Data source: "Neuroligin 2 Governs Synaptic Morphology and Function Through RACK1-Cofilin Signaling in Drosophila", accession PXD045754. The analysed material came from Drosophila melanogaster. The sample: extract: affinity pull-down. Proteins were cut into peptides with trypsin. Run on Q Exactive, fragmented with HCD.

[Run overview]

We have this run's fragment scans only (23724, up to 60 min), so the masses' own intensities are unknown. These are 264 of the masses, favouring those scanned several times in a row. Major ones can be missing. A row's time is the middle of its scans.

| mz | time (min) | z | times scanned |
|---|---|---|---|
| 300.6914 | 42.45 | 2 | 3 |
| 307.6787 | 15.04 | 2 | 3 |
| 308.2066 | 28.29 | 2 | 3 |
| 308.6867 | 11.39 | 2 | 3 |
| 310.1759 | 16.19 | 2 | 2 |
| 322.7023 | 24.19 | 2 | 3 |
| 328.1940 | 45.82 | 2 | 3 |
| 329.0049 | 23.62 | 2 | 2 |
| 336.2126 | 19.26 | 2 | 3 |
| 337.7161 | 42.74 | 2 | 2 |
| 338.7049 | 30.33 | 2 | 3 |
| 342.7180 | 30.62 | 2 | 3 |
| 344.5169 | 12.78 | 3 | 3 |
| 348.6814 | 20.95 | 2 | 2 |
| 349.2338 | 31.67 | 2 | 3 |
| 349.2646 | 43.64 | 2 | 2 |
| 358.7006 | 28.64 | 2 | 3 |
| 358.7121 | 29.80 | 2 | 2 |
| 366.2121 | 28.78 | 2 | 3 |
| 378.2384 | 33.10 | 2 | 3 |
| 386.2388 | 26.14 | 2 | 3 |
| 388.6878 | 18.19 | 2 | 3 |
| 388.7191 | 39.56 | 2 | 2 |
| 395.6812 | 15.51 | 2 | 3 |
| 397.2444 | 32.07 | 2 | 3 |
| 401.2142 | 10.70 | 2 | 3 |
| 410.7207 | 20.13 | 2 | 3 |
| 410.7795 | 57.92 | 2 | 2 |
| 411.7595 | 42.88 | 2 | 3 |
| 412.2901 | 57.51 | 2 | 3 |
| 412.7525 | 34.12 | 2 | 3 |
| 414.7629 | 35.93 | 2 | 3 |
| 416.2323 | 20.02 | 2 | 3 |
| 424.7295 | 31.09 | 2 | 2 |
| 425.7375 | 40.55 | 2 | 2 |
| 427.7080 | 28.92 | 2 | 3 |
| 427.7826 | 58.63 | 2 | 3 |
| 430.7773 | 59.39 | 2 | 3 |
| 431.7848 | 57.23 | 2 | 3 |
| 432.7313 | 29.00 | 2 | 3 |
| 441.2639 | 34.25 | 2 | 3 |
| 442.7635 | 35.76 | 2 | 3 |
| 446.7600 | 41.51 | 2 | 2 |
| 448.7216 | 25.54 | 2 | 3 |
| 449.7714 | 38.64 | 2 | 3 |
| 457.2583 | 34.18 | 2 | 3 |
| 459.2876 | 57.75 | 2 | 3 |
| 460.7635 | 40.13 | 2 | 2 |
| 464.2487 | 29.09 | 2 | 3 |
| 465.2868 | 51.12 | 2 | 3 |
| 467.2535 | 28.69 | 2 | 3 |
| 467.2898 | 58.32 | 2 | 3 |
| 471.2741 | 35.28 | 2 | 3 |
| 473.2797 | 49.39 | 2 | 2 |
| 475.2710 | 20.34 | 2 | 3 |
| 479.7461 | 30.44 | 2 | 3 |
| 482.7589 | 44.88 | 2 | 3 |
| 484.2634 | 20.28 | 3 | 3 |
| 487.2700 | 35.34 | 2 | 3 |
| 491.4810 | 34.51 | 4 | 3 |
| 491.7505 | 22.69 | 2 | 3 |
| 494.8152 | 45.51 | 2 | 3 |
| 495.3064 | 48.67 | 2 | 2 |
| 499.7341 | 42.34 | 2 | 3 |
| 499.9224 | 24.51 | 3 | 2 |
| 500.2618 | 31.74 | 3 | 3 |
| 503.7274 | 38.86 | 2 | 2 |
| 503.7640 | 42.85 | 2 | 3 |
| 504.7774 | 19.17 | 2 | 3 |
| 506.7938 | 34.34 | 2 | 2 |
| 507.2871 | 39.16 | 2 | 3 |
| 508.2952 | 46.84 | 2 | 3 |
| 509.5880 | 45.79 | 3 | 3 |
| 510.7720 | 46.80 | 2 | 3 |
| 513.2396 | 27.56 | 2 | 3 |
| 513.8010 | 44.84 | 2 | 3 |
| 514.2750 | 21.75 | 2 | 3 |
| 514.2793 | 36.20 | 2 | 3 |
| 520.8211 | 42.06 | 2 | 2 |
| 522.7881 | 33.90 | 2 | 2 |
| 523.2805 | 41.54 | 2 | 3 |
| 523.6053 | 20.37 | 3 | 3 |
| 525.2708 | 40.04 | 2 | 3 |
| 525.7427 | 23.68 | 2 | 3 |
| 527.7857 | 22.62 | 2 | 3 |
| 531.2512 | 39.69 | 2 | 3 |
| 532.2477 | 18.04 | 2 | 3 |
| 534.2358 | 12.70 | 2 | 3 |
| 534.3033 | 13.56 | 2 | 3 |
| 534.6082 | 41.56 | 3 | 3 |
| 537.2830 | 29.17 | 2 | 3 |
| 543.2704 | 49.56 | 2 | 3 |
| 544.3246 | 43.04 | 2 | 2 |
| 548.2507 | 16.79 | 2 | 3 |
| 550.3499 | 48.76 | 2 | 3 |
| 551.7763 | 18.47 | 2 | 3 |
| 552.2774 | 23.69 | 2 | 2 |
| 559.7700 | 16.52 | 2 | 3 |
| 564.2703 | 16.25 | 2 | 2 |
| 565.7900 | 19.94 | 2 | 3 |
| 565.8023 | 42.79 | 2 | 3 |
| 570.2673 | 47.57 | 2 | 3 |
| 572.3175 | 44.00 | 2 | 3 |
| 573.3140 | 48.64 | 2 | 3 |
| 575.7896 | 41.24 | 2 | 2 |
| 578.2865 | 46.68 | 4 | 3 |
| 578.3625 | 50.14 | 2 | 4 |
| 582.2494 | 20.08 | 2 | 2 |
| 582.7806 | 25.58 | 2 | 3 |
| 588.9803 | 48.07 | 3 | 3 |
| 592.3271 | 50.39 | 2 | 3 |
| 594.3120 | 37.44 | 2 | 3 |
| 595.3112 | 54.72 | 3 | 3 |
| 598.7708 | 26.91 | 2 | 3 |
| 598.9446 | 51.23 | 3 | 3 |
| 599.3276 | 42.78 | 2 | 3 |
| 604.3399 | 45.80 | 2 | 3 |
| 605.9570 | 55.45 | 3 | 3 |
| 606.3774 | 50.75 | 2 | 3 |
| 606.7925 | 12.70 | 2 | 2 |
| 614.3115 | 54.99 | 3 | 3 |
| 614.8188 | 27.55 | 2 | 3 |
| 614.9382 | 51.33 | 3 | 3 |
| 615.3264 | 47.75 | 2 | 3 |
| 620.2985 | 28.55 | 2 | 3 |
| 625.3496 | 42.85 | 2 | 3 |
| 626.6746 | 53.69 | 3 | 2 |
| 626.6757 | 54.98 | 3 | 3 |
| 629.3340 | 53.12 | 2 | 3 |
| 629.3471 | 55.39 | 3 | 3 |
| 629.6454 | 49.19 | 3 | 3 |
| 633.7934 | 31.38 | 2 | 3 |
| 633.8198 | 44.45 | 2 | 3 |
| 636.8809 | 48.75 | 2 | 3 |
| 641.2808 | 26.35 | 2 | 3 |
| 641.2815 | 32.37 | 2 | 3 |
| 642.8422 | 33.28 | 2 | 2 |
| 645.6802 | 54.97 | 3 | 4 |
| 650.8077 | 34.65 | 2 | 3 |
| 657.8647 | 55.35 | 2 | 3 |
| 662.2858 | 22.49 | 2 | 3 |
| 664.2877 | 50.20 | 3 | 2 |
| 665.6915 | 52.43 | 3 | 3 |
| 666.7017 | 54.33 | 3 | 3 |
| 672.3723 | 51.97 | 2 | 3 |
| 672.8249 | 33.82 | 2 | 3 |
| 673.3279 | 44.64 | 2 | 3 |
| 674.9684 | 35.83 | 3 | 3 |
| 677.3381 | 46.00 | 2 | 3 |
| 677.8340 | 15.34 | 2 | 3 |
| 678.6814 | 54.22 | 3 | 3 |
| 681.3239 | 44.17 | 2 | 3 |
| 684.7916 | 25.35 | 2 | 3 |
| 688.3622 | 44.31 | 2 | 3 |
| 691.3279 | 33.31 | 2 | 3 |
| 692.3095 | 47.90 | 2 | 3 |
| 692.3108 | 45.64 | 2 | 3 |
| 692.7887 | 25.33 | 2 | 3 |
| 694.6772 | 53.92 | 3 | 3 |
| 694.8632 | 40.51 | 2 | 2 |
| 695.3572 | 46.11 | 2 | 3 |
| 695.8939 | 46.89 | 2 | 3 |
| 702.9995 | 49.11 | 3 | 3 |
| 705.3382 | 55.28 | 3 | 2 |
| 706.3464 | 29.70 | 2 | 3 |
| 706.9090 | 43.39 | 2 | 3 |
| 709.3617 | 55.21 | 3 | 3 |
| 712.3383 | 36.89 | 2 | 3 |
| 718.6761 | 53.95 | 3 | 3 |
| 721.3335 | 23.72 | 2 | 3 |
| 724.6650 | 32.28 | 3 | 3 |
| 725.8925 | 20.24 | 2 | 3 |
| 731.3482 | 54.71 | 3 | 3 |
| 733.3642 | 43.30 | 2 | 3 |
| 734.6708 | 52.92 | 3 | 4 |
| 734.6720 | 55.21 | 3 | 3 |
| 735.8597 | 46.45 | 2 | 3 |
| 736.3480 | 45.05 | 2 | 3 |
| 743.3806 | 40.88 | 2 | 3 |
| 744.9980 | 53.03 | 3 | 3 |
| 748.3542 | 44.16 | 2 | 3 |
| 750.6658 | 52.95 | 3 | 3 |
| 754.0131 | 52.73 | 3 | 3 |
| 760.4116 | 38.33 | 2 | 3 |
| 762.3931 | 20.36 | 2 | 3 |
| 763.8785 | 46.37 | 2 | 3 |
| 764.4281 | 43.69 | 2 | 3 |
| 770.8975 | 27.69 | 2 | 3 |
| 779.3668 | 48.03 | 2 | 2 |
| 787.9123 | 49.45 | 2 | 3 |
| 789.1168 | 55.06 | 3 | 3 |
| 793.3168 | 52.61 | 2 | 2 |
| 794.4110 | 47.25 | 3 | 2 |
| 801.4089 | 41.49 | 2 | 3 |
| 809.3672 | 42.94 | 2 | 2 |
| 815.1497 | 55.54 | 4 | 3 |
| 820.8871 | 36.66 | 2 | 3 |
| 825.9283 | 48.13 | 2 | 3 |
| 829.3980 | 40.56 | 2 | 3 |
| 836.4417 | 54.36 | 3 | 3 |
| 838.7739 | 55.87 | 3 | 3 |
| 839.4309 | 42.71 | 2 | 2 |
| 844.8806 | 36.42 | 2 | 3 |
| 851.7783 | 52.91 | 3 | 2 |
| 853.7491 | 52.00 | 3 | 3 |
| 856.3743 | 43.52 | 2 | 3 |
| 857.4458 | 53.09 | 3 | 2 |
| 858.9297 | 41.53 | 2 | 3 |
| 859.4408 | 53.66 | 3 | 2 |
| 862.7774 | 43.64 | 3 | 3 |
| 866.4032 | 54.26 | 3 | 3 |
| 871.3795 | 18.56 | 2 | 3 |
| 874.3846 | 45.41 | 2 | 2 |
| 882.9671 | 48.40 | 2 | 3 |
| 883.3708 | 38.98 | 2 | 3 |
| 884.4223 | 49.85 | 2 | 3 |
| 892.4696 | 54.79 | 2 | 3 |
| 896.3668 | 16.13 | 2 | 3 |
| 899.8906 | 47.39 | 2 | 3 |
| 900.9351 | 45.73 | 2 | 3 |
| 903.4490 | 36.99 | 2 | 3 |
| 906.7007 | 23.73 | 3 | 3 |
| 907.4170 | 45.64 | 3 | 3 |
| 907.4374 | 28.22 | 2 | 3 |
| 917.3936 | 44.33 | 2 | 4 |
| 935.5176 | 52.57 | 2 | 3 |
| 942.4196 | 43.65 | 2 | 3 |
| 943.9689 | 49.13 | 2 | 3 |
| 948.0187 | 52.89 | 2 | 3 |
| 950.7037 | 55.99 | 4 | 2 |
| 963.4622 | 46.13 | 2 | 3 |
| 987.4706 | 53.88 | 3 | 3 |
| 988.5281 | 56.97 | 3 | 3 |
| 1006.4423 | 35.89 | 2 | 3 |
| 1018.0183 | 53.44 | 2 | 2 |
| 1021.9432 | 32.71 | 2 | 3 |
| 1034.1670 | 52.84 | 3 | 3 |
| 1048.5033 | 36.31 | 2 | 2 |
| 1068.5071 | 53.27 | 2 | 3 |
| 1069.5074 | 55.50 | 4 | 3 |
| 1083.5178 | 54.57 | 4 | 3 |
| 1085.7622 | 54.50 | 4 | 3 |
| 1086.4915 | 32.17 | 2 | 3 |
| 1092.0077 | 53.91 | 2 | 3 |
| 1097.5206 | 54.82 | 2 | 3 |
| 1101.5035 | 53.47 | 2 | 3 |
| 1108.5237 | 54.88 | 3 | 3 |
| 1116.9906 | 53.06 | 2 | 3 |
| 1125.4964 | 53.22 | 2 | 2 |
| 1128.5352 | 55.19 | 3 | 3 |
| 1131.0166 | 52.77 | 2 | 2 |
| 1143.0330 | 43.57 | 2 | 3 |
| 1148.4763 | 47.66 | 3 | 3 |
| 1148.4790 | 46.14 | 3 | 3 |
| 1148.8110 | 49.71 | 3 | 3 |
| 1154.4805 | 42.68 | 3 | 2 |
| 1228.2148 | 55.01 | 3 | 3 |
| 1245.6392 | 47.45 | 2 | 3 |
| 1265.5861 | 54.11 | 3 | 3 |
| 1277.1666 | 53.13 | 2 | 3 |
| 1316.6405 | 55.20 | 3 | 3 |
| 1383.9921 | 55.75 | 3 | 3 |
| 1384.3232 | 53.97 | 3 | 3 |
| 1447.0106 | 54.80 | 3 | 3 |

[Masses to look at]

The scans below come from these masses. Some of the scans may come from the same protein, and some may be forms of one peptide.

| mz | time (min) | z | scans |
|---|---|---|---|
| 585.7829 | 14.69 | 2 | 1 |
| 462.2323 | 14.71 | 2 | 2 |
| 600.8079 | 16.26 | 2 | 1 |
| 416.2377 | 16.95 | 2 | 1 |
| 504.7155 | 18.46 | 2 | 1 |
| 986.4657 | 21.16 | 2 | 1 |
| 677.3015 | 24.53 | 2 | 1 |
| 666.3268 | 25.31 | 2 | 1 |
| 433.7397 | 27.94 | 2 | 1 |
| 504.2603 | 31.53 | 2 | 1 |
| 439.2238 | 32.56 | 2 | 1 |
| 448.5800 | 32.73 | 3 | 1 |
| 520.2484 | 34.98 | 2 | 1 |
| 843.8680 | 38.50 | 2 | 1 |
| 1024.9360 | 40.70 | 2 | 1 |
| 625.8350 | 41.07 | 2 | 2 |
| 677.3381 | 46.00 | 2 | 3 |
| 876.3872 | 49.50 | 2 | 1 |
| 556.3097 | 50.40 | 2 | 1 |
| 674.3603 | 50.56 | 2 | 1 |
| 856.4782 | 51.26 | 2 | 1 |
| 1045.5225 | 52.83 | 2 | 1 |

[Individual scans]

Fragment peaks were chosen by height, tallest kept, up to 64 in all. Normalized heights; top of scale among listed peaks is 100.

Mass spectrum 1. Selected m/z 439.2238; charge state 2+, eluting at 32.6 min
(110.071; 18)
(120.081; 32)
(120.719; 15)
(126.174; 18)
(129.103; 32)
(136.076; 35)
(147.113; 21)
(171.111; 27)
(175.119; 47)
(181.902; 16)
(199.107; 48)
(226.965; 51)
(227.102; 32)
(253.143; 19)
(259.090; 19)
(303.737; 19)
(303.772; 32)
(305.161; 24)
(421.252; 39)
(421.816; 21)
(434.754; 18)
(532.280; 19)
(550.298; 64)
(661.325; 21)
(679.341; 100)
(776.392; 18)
Peaks accounted for:
175.119	y1 +R
421.252	y3 +VF
550.298	y4 +E
679.341	y5 +E
776.392	y6 +P
199.107	b2 +TP
305.161	y2-NH3
661.325	y5-H2O
171.111	a2
227.102	internal-PE
259.090	internal-EE
120.081	imm. F
Suggested sequence: TPEEVFR
How sure: very strong, 99%
From: Ryanodine receptor (RyR, Q24498)

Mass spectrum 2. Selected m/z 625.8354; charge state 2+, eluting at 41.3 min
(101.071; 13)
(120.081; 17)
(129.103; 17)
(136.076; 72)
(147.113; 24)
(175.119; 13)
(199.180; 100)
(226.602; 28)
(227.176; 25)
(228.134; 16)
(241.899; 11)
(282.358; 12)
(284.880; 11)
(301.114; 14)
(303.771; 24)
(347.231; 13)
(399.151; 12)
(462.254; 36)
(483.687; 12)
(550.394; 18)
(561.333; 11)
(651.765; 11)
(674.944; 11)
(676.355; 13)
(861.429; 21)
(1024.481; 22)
Peaks accounted for:
147.113	y1 +K
347.231	y3 +SL
462.254	y4 +D
561.333	y5 +V
676.355	y6 +D
861.429	y8 +GQ
1024.481	y9 +Y
227.176	b2 +LI
129.103	y1-H2O
199.180	a2
301.114	internal-GQD
101.071	imm. Q
136.076	imm. Y
Suggested sequence: LIYGQDVDSLK
How sure: very strong, 99%
From: Ryanodine receptor (RyR, Q24498)

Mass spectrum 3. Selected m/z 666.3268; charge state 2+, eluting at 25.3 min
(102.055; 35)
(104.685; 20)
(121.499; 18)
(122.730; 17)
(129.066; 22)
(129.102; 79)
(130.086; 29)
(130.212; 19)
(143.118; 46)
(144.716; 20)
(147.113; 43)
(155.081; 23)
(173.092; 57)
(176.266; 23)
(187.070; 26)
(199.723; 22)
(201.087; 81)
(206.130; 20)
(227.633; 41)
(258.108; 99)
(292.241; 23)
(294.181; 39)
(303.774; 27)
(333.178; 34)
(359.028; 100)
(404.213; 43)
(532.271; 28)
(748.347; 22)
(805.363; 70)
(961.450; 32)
Peaks accounted for:
147.113	y1 +K
333.178	y3 +GE
404.213	y4 +A
532.271	y6 +GA
748.347	y8 +SE
805.363	y9 +G
961.450	y11 +GV
201.087	b2 +AE
258.108	b3 +G
129.102	y1-H2O
130.086	y1-NH3
173.092	a2
129.066	internal-GA
187.070	internal-EG
102.055	imm. E
Suggested sequence: AEGLGVGSEGAAGEK
How sure: very strong, 99%
From: Ryanodine receptor (RyR, Q24498)

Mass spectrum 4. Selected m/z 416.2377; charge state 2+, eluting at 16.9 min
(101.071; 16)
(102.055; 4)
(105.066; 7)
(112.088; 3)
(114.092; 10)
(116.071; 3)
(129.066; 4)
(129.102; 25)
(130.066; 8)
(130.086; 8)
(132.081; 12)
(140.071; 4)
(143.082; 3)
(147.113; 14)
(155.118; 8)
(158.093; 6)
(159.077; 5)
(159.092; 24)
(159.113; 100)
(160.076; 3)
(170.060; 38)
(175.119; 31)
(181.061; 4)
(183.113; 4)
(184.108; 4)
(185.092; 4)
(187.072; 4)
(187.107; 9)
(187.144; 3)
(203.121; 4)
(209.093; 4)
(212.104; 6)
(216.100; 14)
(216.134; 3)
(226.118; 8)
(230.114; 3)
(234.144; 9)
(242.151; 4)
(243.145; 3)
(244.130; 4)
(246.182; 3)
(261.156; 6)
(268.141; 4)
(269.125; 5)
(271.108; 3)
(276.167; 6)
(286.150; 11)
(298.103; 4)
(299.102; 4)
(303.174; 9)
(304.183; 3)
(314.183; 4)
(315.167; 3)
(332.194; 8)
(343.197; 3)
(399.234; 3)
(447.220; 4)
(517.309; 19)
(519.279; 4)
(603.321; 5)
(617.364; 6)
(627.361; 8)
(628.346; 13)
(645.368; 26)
Peaks accounted for:
147.113	y1 +K
261.156	y3 +GG
517.309	y5 +KQ
645.368	y6 +Q
187.107	b2 +VS
315.167	b3 +Q
628.346	b6 +KQG
129.102	y1-H2O
130.086	y1-NH3
243.145	y3-H2O
244.130	y3-NH3
159.113	a2
314.183	internal-KQG
101.071	imm. Q
Suggested sequence: VSQKQGGK
How sure: weak, 55%
From: MYND-type zinc finger-containing chromatin reader Zmynd8 (Zmynd8, Q7KRS9), if the peptide is right

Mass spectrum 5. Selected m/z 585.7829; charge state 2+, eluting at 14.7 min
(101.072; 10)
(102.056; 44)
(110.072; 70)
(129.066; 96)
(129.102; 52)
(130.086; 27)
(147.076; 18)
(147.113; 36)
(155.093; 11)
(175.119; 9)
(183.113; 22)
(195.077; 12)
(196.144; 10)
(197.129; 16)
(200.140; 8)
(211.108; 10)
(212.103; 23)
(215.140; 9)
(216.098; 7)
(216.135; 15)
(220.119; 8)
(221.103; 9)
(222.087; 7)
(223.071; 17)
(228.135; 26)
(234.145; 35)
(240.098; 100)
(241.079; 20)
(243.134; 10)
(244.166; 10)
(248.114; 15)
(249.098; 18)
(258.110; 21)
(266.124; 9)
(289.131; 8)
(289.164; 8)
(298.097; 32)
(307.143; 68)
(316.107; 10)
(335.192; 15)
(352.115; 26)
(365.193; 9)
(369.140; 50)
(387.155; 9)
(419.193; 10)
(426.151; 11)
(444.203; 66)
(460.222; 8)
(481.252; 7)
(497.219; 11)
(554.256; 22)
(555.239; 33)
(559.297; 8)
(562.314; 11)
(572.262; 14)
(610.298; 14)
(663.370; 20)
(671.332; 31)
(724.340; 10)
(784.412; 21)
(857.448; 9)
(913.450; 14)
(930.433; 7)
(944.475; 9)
Peaks accounted for:
147.113	y1 +K
307.143	y2 +C(+57.02)
444.203	y3 +H
572.262	y4 +Q
671.332	y5 +V
784.412	y6 +L
913.450	y7 +E
258.110	b2 +EQ
387.155	b3 +E
129.102	y1-H2O
130.086	y1-NH3
289.131	y2-H2O
555.239	y4-NH3
240.098	b2-H2O
241.079	b2-NH3
369.140	b3-H2O
102.056	a1
215.140	internal-EL-CO
243.134	internal-EL
266.124	internal-QH
298.097	internal-HC(+57.02)
365.193	internal-VQH
101.072	imm. Q
110.072	imm. H
Suggested sequence: EQELVQHC(+57.02)K
How sure: very strong, 99%
From: Ryanodine receptor (RyR, Q24498)
Probably co-isolated: LNSGHTNLTSK (2+), giving b2 228.135, y2 234.145, y3 335.192, b6 610.298, y6 663.370, b7 724.340, y8 857.448, y9 944.475

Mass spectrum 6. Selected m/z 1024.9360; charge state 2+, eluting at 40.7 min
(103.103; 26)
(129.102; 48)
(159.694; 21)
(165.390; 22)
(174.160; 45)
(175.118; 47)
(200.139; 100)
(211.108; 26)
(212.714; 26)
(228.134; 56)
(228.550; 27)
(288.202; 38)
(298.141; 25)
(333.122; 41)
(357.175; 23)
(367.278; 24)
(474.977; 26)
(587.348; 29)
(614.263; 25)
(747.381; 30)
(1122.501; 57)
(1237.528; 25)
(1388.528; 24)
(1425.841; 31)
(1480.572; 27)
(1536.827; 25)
Peaks accounted for:
175.118	y1 +R
288.202	y2 +L
587.348	y5 +GLE
747.381	y6 +C(+57.02)
1122.501	y9 +NC(+57.02)T
1237.528	y10 +D
228.134	b2 +NL
357.175	b3 +E
211.108	b2-NH3
200.139	a2
Suggested sequence: NLEPDDQDNC(+57.02)TC(+57.02)GLELR
How sure: very strong, 99%
From: Ryanodine receptor (RyR, Q24498)

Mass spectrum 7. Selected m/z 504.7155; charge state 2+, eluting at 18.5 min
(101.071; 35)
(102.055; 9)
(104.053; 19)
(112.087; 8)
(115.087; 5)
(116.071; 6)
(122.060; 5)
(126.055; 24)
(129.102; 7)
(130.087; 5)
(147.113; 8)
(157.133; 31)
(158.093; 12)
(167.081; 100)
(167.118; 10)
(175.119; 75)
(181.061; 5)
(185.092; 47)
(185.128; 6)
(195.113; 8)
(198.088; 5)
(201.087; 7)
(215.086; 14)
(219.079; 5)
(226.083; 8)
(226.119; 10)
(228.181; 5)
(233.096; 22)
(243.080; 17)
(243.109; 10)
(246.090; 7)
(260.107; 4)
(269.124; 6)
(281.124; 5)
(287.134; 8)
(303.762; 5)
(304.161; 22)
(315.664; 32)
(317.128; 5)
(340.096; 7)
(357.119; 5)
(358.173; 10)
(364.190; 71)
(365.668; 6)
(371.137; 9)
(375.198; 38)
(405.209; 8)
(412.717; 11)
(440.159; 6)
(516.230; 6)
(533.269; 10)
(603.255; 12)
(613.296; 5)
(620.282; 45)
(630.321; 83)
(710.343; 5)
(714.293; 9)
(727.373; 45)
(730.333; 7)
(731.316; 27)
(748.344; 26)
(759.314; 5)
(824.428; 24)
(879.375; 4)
Peaks accounted for:
175.119	y1 +R
304.161	y2 +E
375.198	y3 +A
620.282	y5 +NM
748.344	y6 +Q
879.375	y7 +M
158.093	y1-NH3
287.134	y2-NH3
358.173	y3-NH3
603.255	y5-NH3
730.333	y6-H2O
731.316	y6-NH3
365.668	y6-H2O^2
243.080	b2-H2O
371.137	b3-H2O
102.055	a1
233.096	a2
317.128	internal-NMA
101.071	imm. Q
104.053	imm. M
112.087	imm. R-NH3
Suggested sequence: EMQNMAER
How sure: very strong, 99%
From: Ryanodine receptor (RyR, Q24498)
Probably co-isolated: ALPPPQTER (2+), giving b2 185.128, y3 405.209, y4 533.269, y5 630.321, y6 727.373, y7 824.428

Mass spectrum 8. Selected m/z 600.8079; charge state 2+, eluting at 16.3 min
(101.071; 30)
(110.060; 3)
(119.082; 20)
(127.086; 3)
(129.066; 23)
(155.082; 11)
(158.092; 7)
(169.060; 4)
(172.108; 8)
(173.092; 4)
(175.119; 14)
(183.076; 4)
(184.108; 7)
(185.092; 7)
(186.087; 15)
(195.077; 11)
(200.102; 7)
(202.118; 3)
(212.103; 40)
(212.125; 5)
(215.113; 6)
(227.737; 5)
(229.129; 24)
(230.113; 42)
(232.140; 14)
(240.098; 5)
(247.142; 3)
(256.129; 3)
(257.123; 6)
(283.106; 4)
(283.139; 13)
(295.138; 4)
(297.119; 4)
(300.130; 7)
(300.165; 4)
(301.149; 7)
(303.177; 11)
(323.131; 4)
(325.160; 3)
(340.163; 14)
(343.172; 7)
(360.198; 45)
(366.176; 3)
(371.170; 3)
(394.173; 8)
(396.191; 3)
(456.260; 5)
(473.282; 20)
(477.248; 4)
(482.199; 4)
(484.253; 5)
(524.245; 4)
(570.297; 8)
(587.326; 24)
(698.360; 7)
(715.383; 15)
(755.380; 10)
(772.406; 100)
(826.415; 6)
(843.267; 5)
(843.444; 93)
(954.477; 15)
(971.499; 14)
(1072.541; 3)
Peaks accounted for:
175.119	y1 +R
232.140	y2 +G
303.177	y3 +A
360.198	y4 +G
473.282	y5 +L
587.326	y6 +N
715.383	y7 +Q
772.406	y8 +G
843.444	y9 +A
971.499	y10 +Q
1072.541	y11 +T
129.066	b2 +GA
230.113	b3 +T
158.092	y1-NH3
215.113	y2-NH3
343.172	y4-NH3
456.260	y5-NH3
570.297	y6-NH3
698.360	y7-NH3
755.380	y8-NH3
826.415	y9-NH3
954.477	y10-NH3
212.103	b3-H2O
340.163	b4-H2O
101.071	a2
202.118	a3
155.082	internal-AT-H2O
172.108	internal-QA-CO
173.092	internal-AT
186.087	internal-GQ
200.102	internal-QA
257.123	internal-QAG
283.139	internal-ATQ-H2O
300.130	internal-GQN
301.149	internal-ATQ
371.170	internal-AGQN
Suggested sequence: GATQAGQNLGAGR
How sure: very strong, 99%
From: Muscle-specific protein 20 (Mp20, P14318)

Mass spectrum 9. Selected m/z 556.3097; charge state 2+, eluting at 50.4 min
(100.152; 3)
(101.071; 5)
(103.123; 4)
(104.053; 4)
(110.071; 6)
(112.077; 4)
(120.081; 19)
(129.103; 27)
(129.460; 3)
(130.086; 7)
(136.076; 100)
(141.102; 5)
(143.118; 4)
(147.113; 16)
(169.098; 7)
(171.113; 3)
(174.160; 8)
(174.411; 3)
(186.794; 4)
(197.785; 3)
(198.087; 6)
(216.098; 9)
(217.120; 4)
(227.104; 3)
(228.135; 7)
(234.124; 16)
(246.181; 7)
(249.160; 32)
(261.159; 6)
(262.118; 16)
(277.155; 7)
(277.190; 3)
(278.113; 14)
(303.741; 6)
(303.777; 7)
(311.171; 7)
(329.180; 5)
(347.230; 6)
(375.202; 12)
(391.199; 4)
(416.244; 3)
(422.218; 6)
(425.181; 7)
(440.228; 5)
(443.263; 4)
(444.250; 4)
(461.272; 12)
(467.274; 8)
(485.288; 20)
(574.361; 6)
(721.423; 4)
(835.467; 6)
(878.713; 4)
Peaks accounted for:
147.113	y1 +K
246.181	y2 +V
347.230	y3 +T
461.272	y4 +N
574.361	y5 +I
721.423	y6 +F
835.467	y7 +N
277.155	b2 +IY
391.199	b3 +N
129.103	y1-H2O
130.086	y1-NH3
443.263	y4-H2O
444.250	y4-NH3
249.160	a2
198.087	internal-NT-H2O
216.098	internal-NT
228.135	internal-IN
234.124	internal-NF-CO
261.159	internal-FI
262.118	internal-NF
278.113	internal-YN
311.171	internal-INT-H2O
329.180	internal-INT
375.202	internal-NFI
425.181	internal-YNF
120.081	imm. F
136.076	imm. Y
Suggested sequence: IYNFINTVK
How sure: very strong, 98%
From: Ryanodine receptor (RyR, Q24498) (or a close relative)

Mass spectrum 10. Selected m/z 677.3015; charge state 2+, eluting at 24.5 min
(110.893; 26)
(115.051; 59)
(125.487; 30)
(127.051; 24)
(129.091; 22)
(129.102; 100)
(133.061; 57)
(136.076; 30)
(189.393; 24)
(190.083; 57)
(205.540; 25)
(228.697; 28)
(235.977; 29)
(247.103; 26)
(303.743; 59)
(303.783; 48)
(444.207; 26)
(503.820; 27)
Peaks accounted for:
133.061	y2 +GG
190.083	y3 +G
247.103	y4 +G
115.051	y2-H2O
136.076	imm. Y
Suggested sequence: KQYEDELSGGGGGG
How sure: weak, 60%
From: Ryanodine receptor (RyR, Q24498), if the peptide is right

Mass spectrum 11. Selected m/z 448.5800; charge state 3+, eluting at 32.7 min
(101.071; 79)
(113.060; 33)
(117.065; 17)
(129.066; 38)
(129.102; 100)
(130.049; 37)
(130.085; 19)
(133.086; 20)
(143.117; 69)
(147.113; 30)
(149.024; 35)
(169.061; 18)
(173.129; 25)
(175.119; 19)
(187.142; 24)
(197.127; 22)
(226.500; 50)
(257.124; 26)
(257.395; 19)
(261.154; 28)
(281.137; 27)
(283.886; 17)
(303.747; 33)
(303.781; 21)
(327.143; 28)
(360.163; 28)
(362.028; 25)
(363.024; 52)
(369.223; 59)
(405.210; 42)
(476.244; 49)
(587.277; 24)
Peaks accounted for:
147.113	y1 +K
261.154	y2 +N
405.210	y4 +GS
476.244	y5 +A
129.066	b2 +AG
257.124	b3 +Q
129.102	y1-H2O
130.085	y1-NH3
587.277	y6-NH3
101.071	a2
Suggested sequence: AGQTIVGLQAGSNK
How sure: strong, 90%
From: Muscle-specific protein 20 (Mp20, P14318)

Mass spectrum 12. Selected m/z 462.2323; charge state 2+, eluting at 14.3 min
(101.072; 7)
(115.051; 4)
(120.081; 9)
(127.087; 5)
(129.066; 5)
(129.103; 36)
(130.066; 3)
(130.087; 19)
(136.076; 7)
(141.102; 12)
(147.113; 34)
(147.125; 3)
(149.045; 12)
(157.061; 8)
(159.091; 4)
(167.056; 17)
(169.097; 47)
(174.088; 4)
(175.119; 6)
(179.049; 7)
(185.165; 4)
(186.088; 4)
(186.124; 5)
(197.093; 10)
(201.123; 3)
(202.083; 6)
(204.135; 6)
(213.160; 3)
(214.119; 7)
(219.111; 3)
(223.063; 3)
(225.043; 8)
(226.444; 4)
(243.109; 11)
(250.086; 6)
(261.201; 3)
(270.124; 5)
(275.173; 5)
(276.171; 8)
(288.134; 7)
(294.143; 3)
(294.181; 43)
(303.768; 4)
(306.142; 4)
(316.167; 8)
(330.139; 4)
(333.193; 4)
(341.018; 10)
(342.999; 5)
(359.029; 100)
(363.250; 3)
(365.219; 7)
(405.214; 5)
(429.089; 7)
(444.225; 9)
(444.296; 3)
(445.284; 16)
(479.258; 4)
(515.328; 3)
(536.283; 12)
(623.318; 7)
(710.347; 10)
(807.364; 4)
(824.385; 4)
Peaks accounted for:
147.113	y1 +K
294.181	y2 +F
479.258	y4 +GQ
536.283	y5 +G
623.318	y6 +S
710.347	y7 +S
824.385	y8 +N
214.119	b2 +VN
129.103	y1-H2O
130.087	y1-NH3
276.171	y2-H2O
405.214	y3-NH3
807.364	y8-NH3
197.093	b2-NH3
186.124	a2
202.083	internal-SGG
243.109	internal-GGQ
330.139	internal-SGGQ
101.072	imm. Q
120.081	imm. F
Suggested sequence: VNSSGGQFK
How sure: very strong, 99%
From: Muscle-specific protein 20 (Mp20, P14318)

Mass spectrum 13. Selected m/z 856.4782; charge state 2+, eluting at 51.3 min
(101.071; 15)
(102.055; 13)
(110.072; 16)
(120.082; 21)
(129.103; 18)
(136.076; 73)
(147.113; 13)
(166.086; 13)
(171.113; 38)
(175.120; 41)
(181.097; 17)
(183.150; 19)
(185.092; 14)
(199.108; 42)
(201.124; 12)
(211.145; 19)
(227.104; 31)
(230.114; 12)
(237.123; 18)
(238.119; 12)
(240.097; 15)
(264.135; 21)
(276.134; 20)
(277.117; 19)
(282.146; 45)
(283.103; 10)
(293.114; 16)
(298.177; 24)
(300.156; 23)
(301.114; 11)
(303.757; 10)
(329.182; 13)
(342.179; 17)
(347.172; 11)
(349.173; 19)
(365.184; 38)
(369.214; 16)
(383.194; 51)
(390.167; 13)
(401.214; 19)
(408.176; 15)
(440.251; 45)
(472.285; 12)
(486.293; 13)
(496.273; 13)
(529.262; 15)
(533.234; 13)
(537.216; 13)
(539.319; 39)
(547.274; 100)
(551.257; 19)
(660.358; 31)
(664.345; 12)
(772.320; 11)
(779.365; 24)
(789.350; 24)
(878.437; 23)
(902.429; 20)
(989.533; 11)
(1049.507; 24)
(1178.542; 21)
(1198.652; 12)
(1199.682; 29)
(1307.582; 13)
Peaks accounted for:
147.113	y1 +K
349.173	y3 +SD
547.274	y5 +PT
660.358	y6 +L
199.108	b2 +TP
300.156	b3 +T
129.103	y1-H2O
529.262	y5-H2O
181.097	b2-H2O
282.146	b3-H2O
383.194	b4-H2O
496.273	b5-H2O
171.113	a2
230.114	internal-SAA
298.177	internal-PLS
329.182	internal-SAAV
369.214	internal-PLSA
440.251	internal-PLSAA
539.319	internal-PLSAAV
Suggested sequence: TPTTLPLSAAVLPTSDK
How sure: strong, 90%
From: Ryanodine receptor (RyR, Q24498)

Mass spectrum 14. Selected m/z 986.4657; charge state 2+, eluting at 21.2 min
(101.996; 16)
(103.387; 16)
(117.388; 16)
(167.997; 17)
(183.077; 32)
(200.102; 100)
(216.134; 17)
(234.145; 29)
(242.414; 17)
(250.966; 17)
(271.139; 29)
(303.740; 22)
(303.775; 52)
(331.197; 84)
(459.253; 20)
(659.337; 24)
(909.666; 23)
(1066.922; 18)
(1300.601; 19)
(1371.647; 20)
Peaks accounted for:
234.145	y2 +SK
331.197	y3 +P
459.253	y5 +GA
659.337	y7 +AE
200.102	b2 +AQ
271.139	b3 +A
216.134	y2-H2O
183.077	b2-NH3
Suggested sequence: AQAQSDAPTQSEVAEGAPSK
How sure: strong, 90%
From: Ryanodine receptor (RyR, Q24498)

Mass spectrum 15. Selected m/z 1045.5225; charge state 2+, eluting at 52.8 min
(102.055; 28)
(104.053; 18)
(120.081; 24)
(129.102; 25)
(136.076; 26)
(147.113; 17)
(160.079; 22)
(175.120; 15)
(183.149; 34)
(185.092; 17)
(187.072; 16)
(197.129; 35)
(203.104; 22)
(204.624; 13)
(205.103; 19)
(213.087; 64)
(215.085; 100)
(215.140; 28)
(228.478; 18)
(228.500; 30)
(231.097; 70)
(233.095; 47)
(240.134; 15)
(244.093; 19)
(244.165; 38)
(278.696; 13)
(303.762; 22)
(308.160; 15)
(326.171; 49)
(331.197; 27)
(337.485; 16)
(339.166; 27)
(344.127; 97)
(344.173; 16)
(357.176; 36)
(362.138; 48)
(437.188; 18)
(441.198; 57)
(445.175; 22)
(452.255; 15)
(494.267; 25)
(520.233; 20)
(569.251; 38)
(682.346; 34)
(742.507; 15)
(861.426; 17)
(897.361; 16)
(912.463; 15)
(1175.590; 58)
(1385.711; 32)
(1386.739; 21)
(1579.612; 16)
Peaks accounted for:
147.113	y1 +K
244.165	y2 +P
331.197	y3 +S
1175.590	y10
233.095	b2 +MT
362.138	b3 +E
129.102	y1-H2O
215.085	b2-H2O
344.127	b3-H2O
205.103	a2
326.171	internal-IPD
357.176	internal-IDQ
441.198	internal-PDID
102.055	imm. E
104.053	imm. M
136.076	imm. Y
Suggested sequence: MTEITEPIPDIDQLYSPK
How sure: strong, 90%
From: a variant or close relative of Ryanodine receptor (RyR, Q24498)

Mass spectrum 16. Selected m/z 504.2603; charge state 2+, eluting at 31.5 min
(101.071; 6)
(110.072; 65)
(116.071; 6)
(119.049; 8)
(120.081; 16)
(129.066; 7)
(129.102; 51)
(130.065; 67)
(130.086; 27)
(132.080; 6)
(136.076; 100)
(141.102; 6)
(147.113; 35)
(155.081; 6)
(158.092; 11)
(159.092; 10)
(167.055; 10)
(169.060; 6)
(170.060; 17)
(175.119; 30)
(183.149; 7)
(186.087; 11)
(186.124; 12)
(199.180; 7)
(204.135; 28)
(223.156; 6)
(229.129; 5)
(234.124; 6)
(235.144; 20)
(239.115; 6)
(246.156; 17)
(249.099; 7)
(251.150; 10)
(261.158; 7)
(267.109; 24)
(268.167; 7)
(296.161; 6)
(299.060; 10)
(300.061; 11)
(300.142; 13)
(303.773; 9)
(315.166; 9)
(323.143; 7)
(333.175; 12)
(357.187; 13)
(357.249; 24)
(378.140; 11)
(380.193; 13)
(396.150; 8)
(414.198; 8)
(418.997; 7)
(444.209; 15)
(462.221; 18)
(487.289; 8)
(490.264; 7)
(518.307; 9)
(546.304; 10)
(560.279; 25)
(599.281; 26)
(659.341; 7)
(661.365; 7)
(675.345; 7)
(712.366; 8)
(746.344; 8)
Peaks accounted for:
147.113	y1 +K
204.135	y2 +G
333.175	y3 +E
462.221	y4 +E
599.281	y5 +H
300.142	y5^2
712.366	y6 +L
296.161	b3 +(-17.03)-QAI
546.304	b5 +LH
675.345	b6 +E
129.102	y1-H2O
130.086	y1-NH3
186.124	y2-H2O
315.166	y3-H2O
444.209	y4-H2O
155.081	a2
268.167	a3
518.307	a5
378.140	internal-HEE-H2O
380.193	internal-LHE
396.150	internal-HEE
101.071	imm. Q
110.072	imm. H
Suggested sequence: (-17.03)-QAILHEEGK
How sure: very strong, 99%
From: Ryanodine receptor (RyR, Q24498)

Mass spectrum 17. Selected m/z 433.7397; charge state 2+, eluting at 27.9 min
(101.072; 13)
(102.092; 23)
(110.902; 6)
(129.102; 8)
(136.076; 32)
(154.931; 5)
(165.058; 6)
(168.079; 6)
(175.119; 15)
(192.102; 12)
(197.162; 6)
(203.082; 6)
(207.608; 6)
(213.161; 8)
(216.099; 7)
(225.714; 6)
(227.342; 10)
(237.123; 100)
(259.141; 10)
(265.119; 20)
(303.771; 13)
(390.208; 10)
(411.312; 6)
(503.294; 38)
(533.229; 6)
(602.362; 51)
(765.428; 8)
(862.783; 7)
Peaks accounted for:
175.119	y1 +R
390.208	y3 +NT
503.294	y4 +I
602.362	y5 +V
765.428	y6 +Y
265.119	b2 +TY
259.141	y2-NH3
237.123	a2
213.161	internal-VI
216.099	internal-NT
136.076	imm. Y
Suggested sequence: TYVINTR
How sure: very strong, 99%
From: Ryanodine receptor (RyR, Q24498)

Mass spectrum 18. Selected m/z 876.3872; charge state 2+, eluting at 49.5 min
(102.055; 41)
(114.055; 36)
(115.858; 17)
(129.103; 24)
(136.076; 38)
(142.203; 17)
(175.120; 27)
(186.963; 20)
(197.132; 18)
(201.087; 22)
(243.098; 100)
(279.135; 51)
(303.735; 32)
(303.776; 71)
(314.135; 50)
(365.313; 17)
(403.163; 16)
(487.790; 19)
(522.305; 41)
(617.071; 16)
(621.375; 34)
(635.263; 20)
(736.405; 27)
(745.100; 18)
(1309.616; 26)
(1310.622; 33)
Peaks accounted for:
175.120	y1 +R
522.305	y4 +SFL
621.375	y5 +V
736.405	y6 +D
1309.616	y12
114.055	b1 +(+42.01)-A
243.098	b2 +E
314.135	b3 +A
201.087	internal-EA
102.055	imm. E
1310.622	y12+i
Suggested sequence: (+42.01)-AEAEGGSEQDDVSFLR
How sure: very strong, 99%
From: Ryanodine receptor (RyR, Q24498)

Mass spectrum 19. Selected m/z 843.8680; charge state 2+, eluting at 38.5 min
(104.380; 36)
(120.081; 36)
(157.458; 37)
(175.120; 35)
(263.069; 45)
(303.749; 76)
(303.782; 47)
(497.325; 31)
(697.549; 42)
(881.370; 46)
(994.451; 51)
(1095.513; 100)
Peaks accounted for:
175.120	y1 +R
881.370	y8
994.451	y9 +L
1095.513	y10 +T
Suggested sequence: TEDM(+15.99)VTLSC(+57.02)TATGER
How sure: strong, 90%
From: Ryanodine receptor (RyR, Q24498)

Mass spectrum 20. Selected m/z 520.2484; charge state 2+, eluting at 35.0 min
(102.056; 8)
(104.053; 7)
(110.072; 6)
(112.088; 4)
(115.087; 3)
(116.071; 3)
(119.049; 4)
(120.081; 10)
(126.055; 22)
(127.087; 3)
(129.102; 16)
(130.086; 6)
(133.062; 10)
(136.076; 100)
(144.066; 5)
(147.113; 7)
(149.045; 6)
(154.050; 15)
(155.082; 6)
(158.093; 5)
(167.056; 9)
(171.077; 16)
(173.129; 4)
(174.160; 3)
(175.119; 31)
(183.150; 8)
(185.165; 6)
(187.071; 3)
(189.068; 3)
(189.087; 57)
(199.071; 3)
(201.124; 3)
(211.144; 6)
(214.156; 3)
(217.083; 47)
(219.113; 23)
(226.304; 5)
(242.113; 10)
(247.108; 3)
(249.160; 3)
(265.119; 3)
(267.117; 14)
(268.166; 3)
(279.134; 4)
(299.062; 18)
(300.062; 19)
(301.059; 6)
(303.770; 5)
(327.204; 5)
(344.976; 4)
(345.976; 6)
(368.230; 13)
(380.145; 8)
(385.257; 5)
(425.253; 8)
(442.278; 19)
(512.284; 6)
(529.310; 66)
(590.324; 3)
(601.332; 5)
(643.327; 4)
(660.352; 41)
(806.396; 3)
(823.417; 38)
Peaks accounted for:
175.119	y1 +R
385.257	y3 +PL
442.278	y4 +G
529.310	y5 +S
660.352	y6 +M
823.417	y7 +Y
217.083	b2 +SE
380.145	b3 +Y
158.093	y1-NH3
368.230	y3-NH3
425.253	y4-NH3
512.284	y5-NH3
643.327	y6-NH3
806.396	y7-NH3
199.071	b2-H2O
189.087	a2
127.087	internal-GP-CO
155.082	internal-GP
183.150	internal-PL-CO
211.144	internal-PL
242.113	internal-SGP
268.166	internal-GPL
102.056	imm. E
104.053	imm. M
112.088	imm. R-NH3
136.076	imm. Y
Suggested sequence: SEYMSGPLR
How sure: very strong, 99%
From: Ryanodine receptor (RyR, Q24498)

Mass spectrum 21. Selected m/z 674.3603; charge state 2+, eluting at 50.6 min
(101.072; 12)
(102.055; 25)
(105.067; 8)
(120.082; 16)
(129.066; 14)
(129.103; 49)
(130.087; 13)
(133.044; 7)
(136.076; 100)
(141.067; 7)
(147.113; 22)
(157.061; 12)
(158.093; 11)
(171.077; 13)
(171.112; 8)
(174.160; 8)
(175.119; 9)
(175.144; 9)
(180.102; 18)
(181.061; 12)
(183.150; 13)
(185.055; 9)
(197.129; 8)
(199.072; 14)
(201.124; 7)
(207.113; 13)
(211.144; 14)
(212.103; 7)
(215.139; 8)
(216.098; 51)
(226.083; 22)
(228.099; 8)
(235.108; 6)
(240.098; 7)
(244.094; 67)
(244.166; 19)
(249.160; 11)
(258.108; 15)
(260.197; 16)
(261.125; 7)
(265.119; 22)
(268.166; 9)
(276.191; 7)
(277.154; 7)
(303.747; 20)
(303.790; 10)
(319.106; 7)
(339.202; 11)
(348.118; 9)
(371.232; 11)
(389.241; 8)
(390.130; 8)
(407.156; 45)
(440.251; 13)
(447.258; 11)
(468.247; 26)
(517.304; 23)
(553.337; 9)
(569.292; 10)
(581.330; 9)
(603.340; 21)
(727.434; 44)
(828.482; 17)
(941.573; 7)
Peaks accounted for:
147.113	y1 +K
260.197	y2 +L
389.241	y3 +E
517.304	y5 +GA
727.434	y7 +PL
828.482	y8 +T
941.573	y9 +I
244.094	b2 +NE
407.156	b3 +Y
129.103	y1-H2O
130.087	y1-NH3
371.232	y3-H2O
226.083	b2-H2O
390.130	b3-NH3
216.098	a2
101.072	internal-GA-CO
129.066	internal-GA
171.112	internal-LG
183.150	internal-PL-CO
197.129	internal-IT-H2O
211.144	internal-PL
215.139	internal-IT
240.098	internal-GAE-H2O
249.160	internal-YI-CO
258.108	internal-GAE
268.166	internal-PLG
277.154	internal-YI
339.202	internal-PLGA
468.247	internal-PLGAE
581.330	internal-PLGAEL
102.055	imm. E
136.076	imm. Y
Suggested sequence: NEYITPLGAELK
How sure: very strong, 99%
From: Ryanodine receptor (RyR, Q24498)

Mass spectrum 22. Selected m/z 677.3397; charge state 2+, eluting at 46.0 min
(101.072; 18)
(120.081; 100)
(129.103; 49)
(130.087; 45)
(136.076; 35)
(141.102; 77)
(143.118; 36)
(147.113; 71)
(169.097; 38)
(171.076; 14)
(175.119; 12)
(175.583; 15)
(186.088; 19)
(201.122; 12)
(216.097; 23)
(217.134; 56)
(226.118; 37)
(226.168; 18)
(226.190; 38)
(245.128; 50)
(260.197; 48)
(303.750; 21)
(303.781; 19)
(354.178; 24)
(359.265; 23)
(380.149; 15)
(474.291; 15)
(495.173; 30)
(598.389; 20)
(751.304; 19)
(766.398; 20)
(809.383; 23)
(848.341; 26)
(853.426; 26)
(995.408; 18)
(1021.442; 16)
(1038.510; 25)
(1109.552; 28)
Peaks accounted for:
147.113	y1 +K
260.197	y2 +L
359.265	y3 +V
474.291	y4 +D
766.398	y6 +YE
853.426	y7 +S
1038.510	y9 +GQ
1109.552	y10 +A
245.128	b2 +FP
995.408	b9
129.103	y1-H2O
130.087	y1-NH3
217.134	a2
141.102	internal-PA-CO
169.097	internal-PA
186.088	internal-GQ
216.097	internal-QS
226.118	internal-PAG
354.178	internal-PAGQ
495.173	internal-SYED
101.072	imm. Q
120.081	imm. F
136.076	imm. Y
Suggested sequence: FPAGQSYEDVLK
How sure: very strong, 99%
From: Muscle-specific protein 20 (Mp20, P14318)

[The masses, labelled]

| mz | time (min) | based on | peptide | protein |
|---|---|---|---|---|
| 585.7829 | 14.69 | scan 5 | EQELVQHC(+57.02)K | RyR |
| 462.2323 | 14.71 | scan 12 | VNSSGGQFK | Mp20 |
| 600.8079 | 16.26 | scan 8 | GATQAGQNLGAGR | Mp20 |
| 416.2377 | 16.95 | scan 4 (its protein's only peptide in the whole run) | VSQKQGGK (uncertain) | Zmynd8, if the peptide is right (rests on one peptide) |
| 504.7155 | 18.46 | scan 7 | EMQNMAER | RyR |
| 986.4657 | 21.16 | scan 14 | AQAQSDAPTQSEVAEGAPSK | RyR |
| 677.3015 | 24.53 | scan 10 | KQYEDELSGGGGGG (uncertain) | RyR, if the peptide is right |
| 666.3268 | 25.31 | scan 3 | AEGLGVGSEGAAGEK | RyR |
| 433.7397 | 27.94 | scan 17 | TYVINTR | RyR |
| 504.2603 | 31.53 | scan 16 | (-17.03)-QAILHEEGK | RyR |
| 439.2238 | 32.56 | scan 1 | TPEEVFR | RyR |
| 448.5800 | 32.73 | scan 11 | AGQTIVGLQAGSNK | Mp20 |
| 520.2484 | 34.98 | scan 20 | SEYMSGPLR | RyR |
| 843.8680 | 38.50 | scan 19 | TEDM(+15.99)VTLSC(+57.02)TATGER | RyR |
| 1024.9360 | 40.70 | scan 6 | NLEPDDQDNC(+57.02)TC(+57.02)GLELR | RyR |
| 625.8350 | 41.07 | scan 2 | LIYGQDVDSLK | RyR |
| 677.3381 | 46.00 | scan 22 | FPAGQSYEDVLK | Mp20 |
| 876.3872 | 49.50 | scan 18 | (+42.01)-AEAEGGSEQDDVSFLR | RyR |
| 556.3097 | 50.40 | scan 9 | IYNFINTVK | RyR (or a close relative) |
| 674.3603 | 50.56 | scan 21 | NEYITPLGAELK | RyR |
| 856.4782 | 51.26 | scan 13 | TPTTLPLSAAVLPTSDK | RyR |
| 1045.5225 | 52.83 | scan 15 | MTEITEPIPDIDQLYSPK | a variant or close relative of RyR |

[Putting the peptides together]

- Scans 1, 2, 3, 5, 6, 7, 9, 13, 14, 15, 16, 17, 18, 19, 20 and 21: 16 peptides of Ryanodine receptor (RyR, Q24498) or of its close relatives. Scan 10 may belong here too.
- Scans 8, 11, 12 and 22: 4 peptides of Muscle-specific protein 20 (Mp20, P14318). These scans cover residues 35-46, 66-74 and 152-178 of its 184 residues.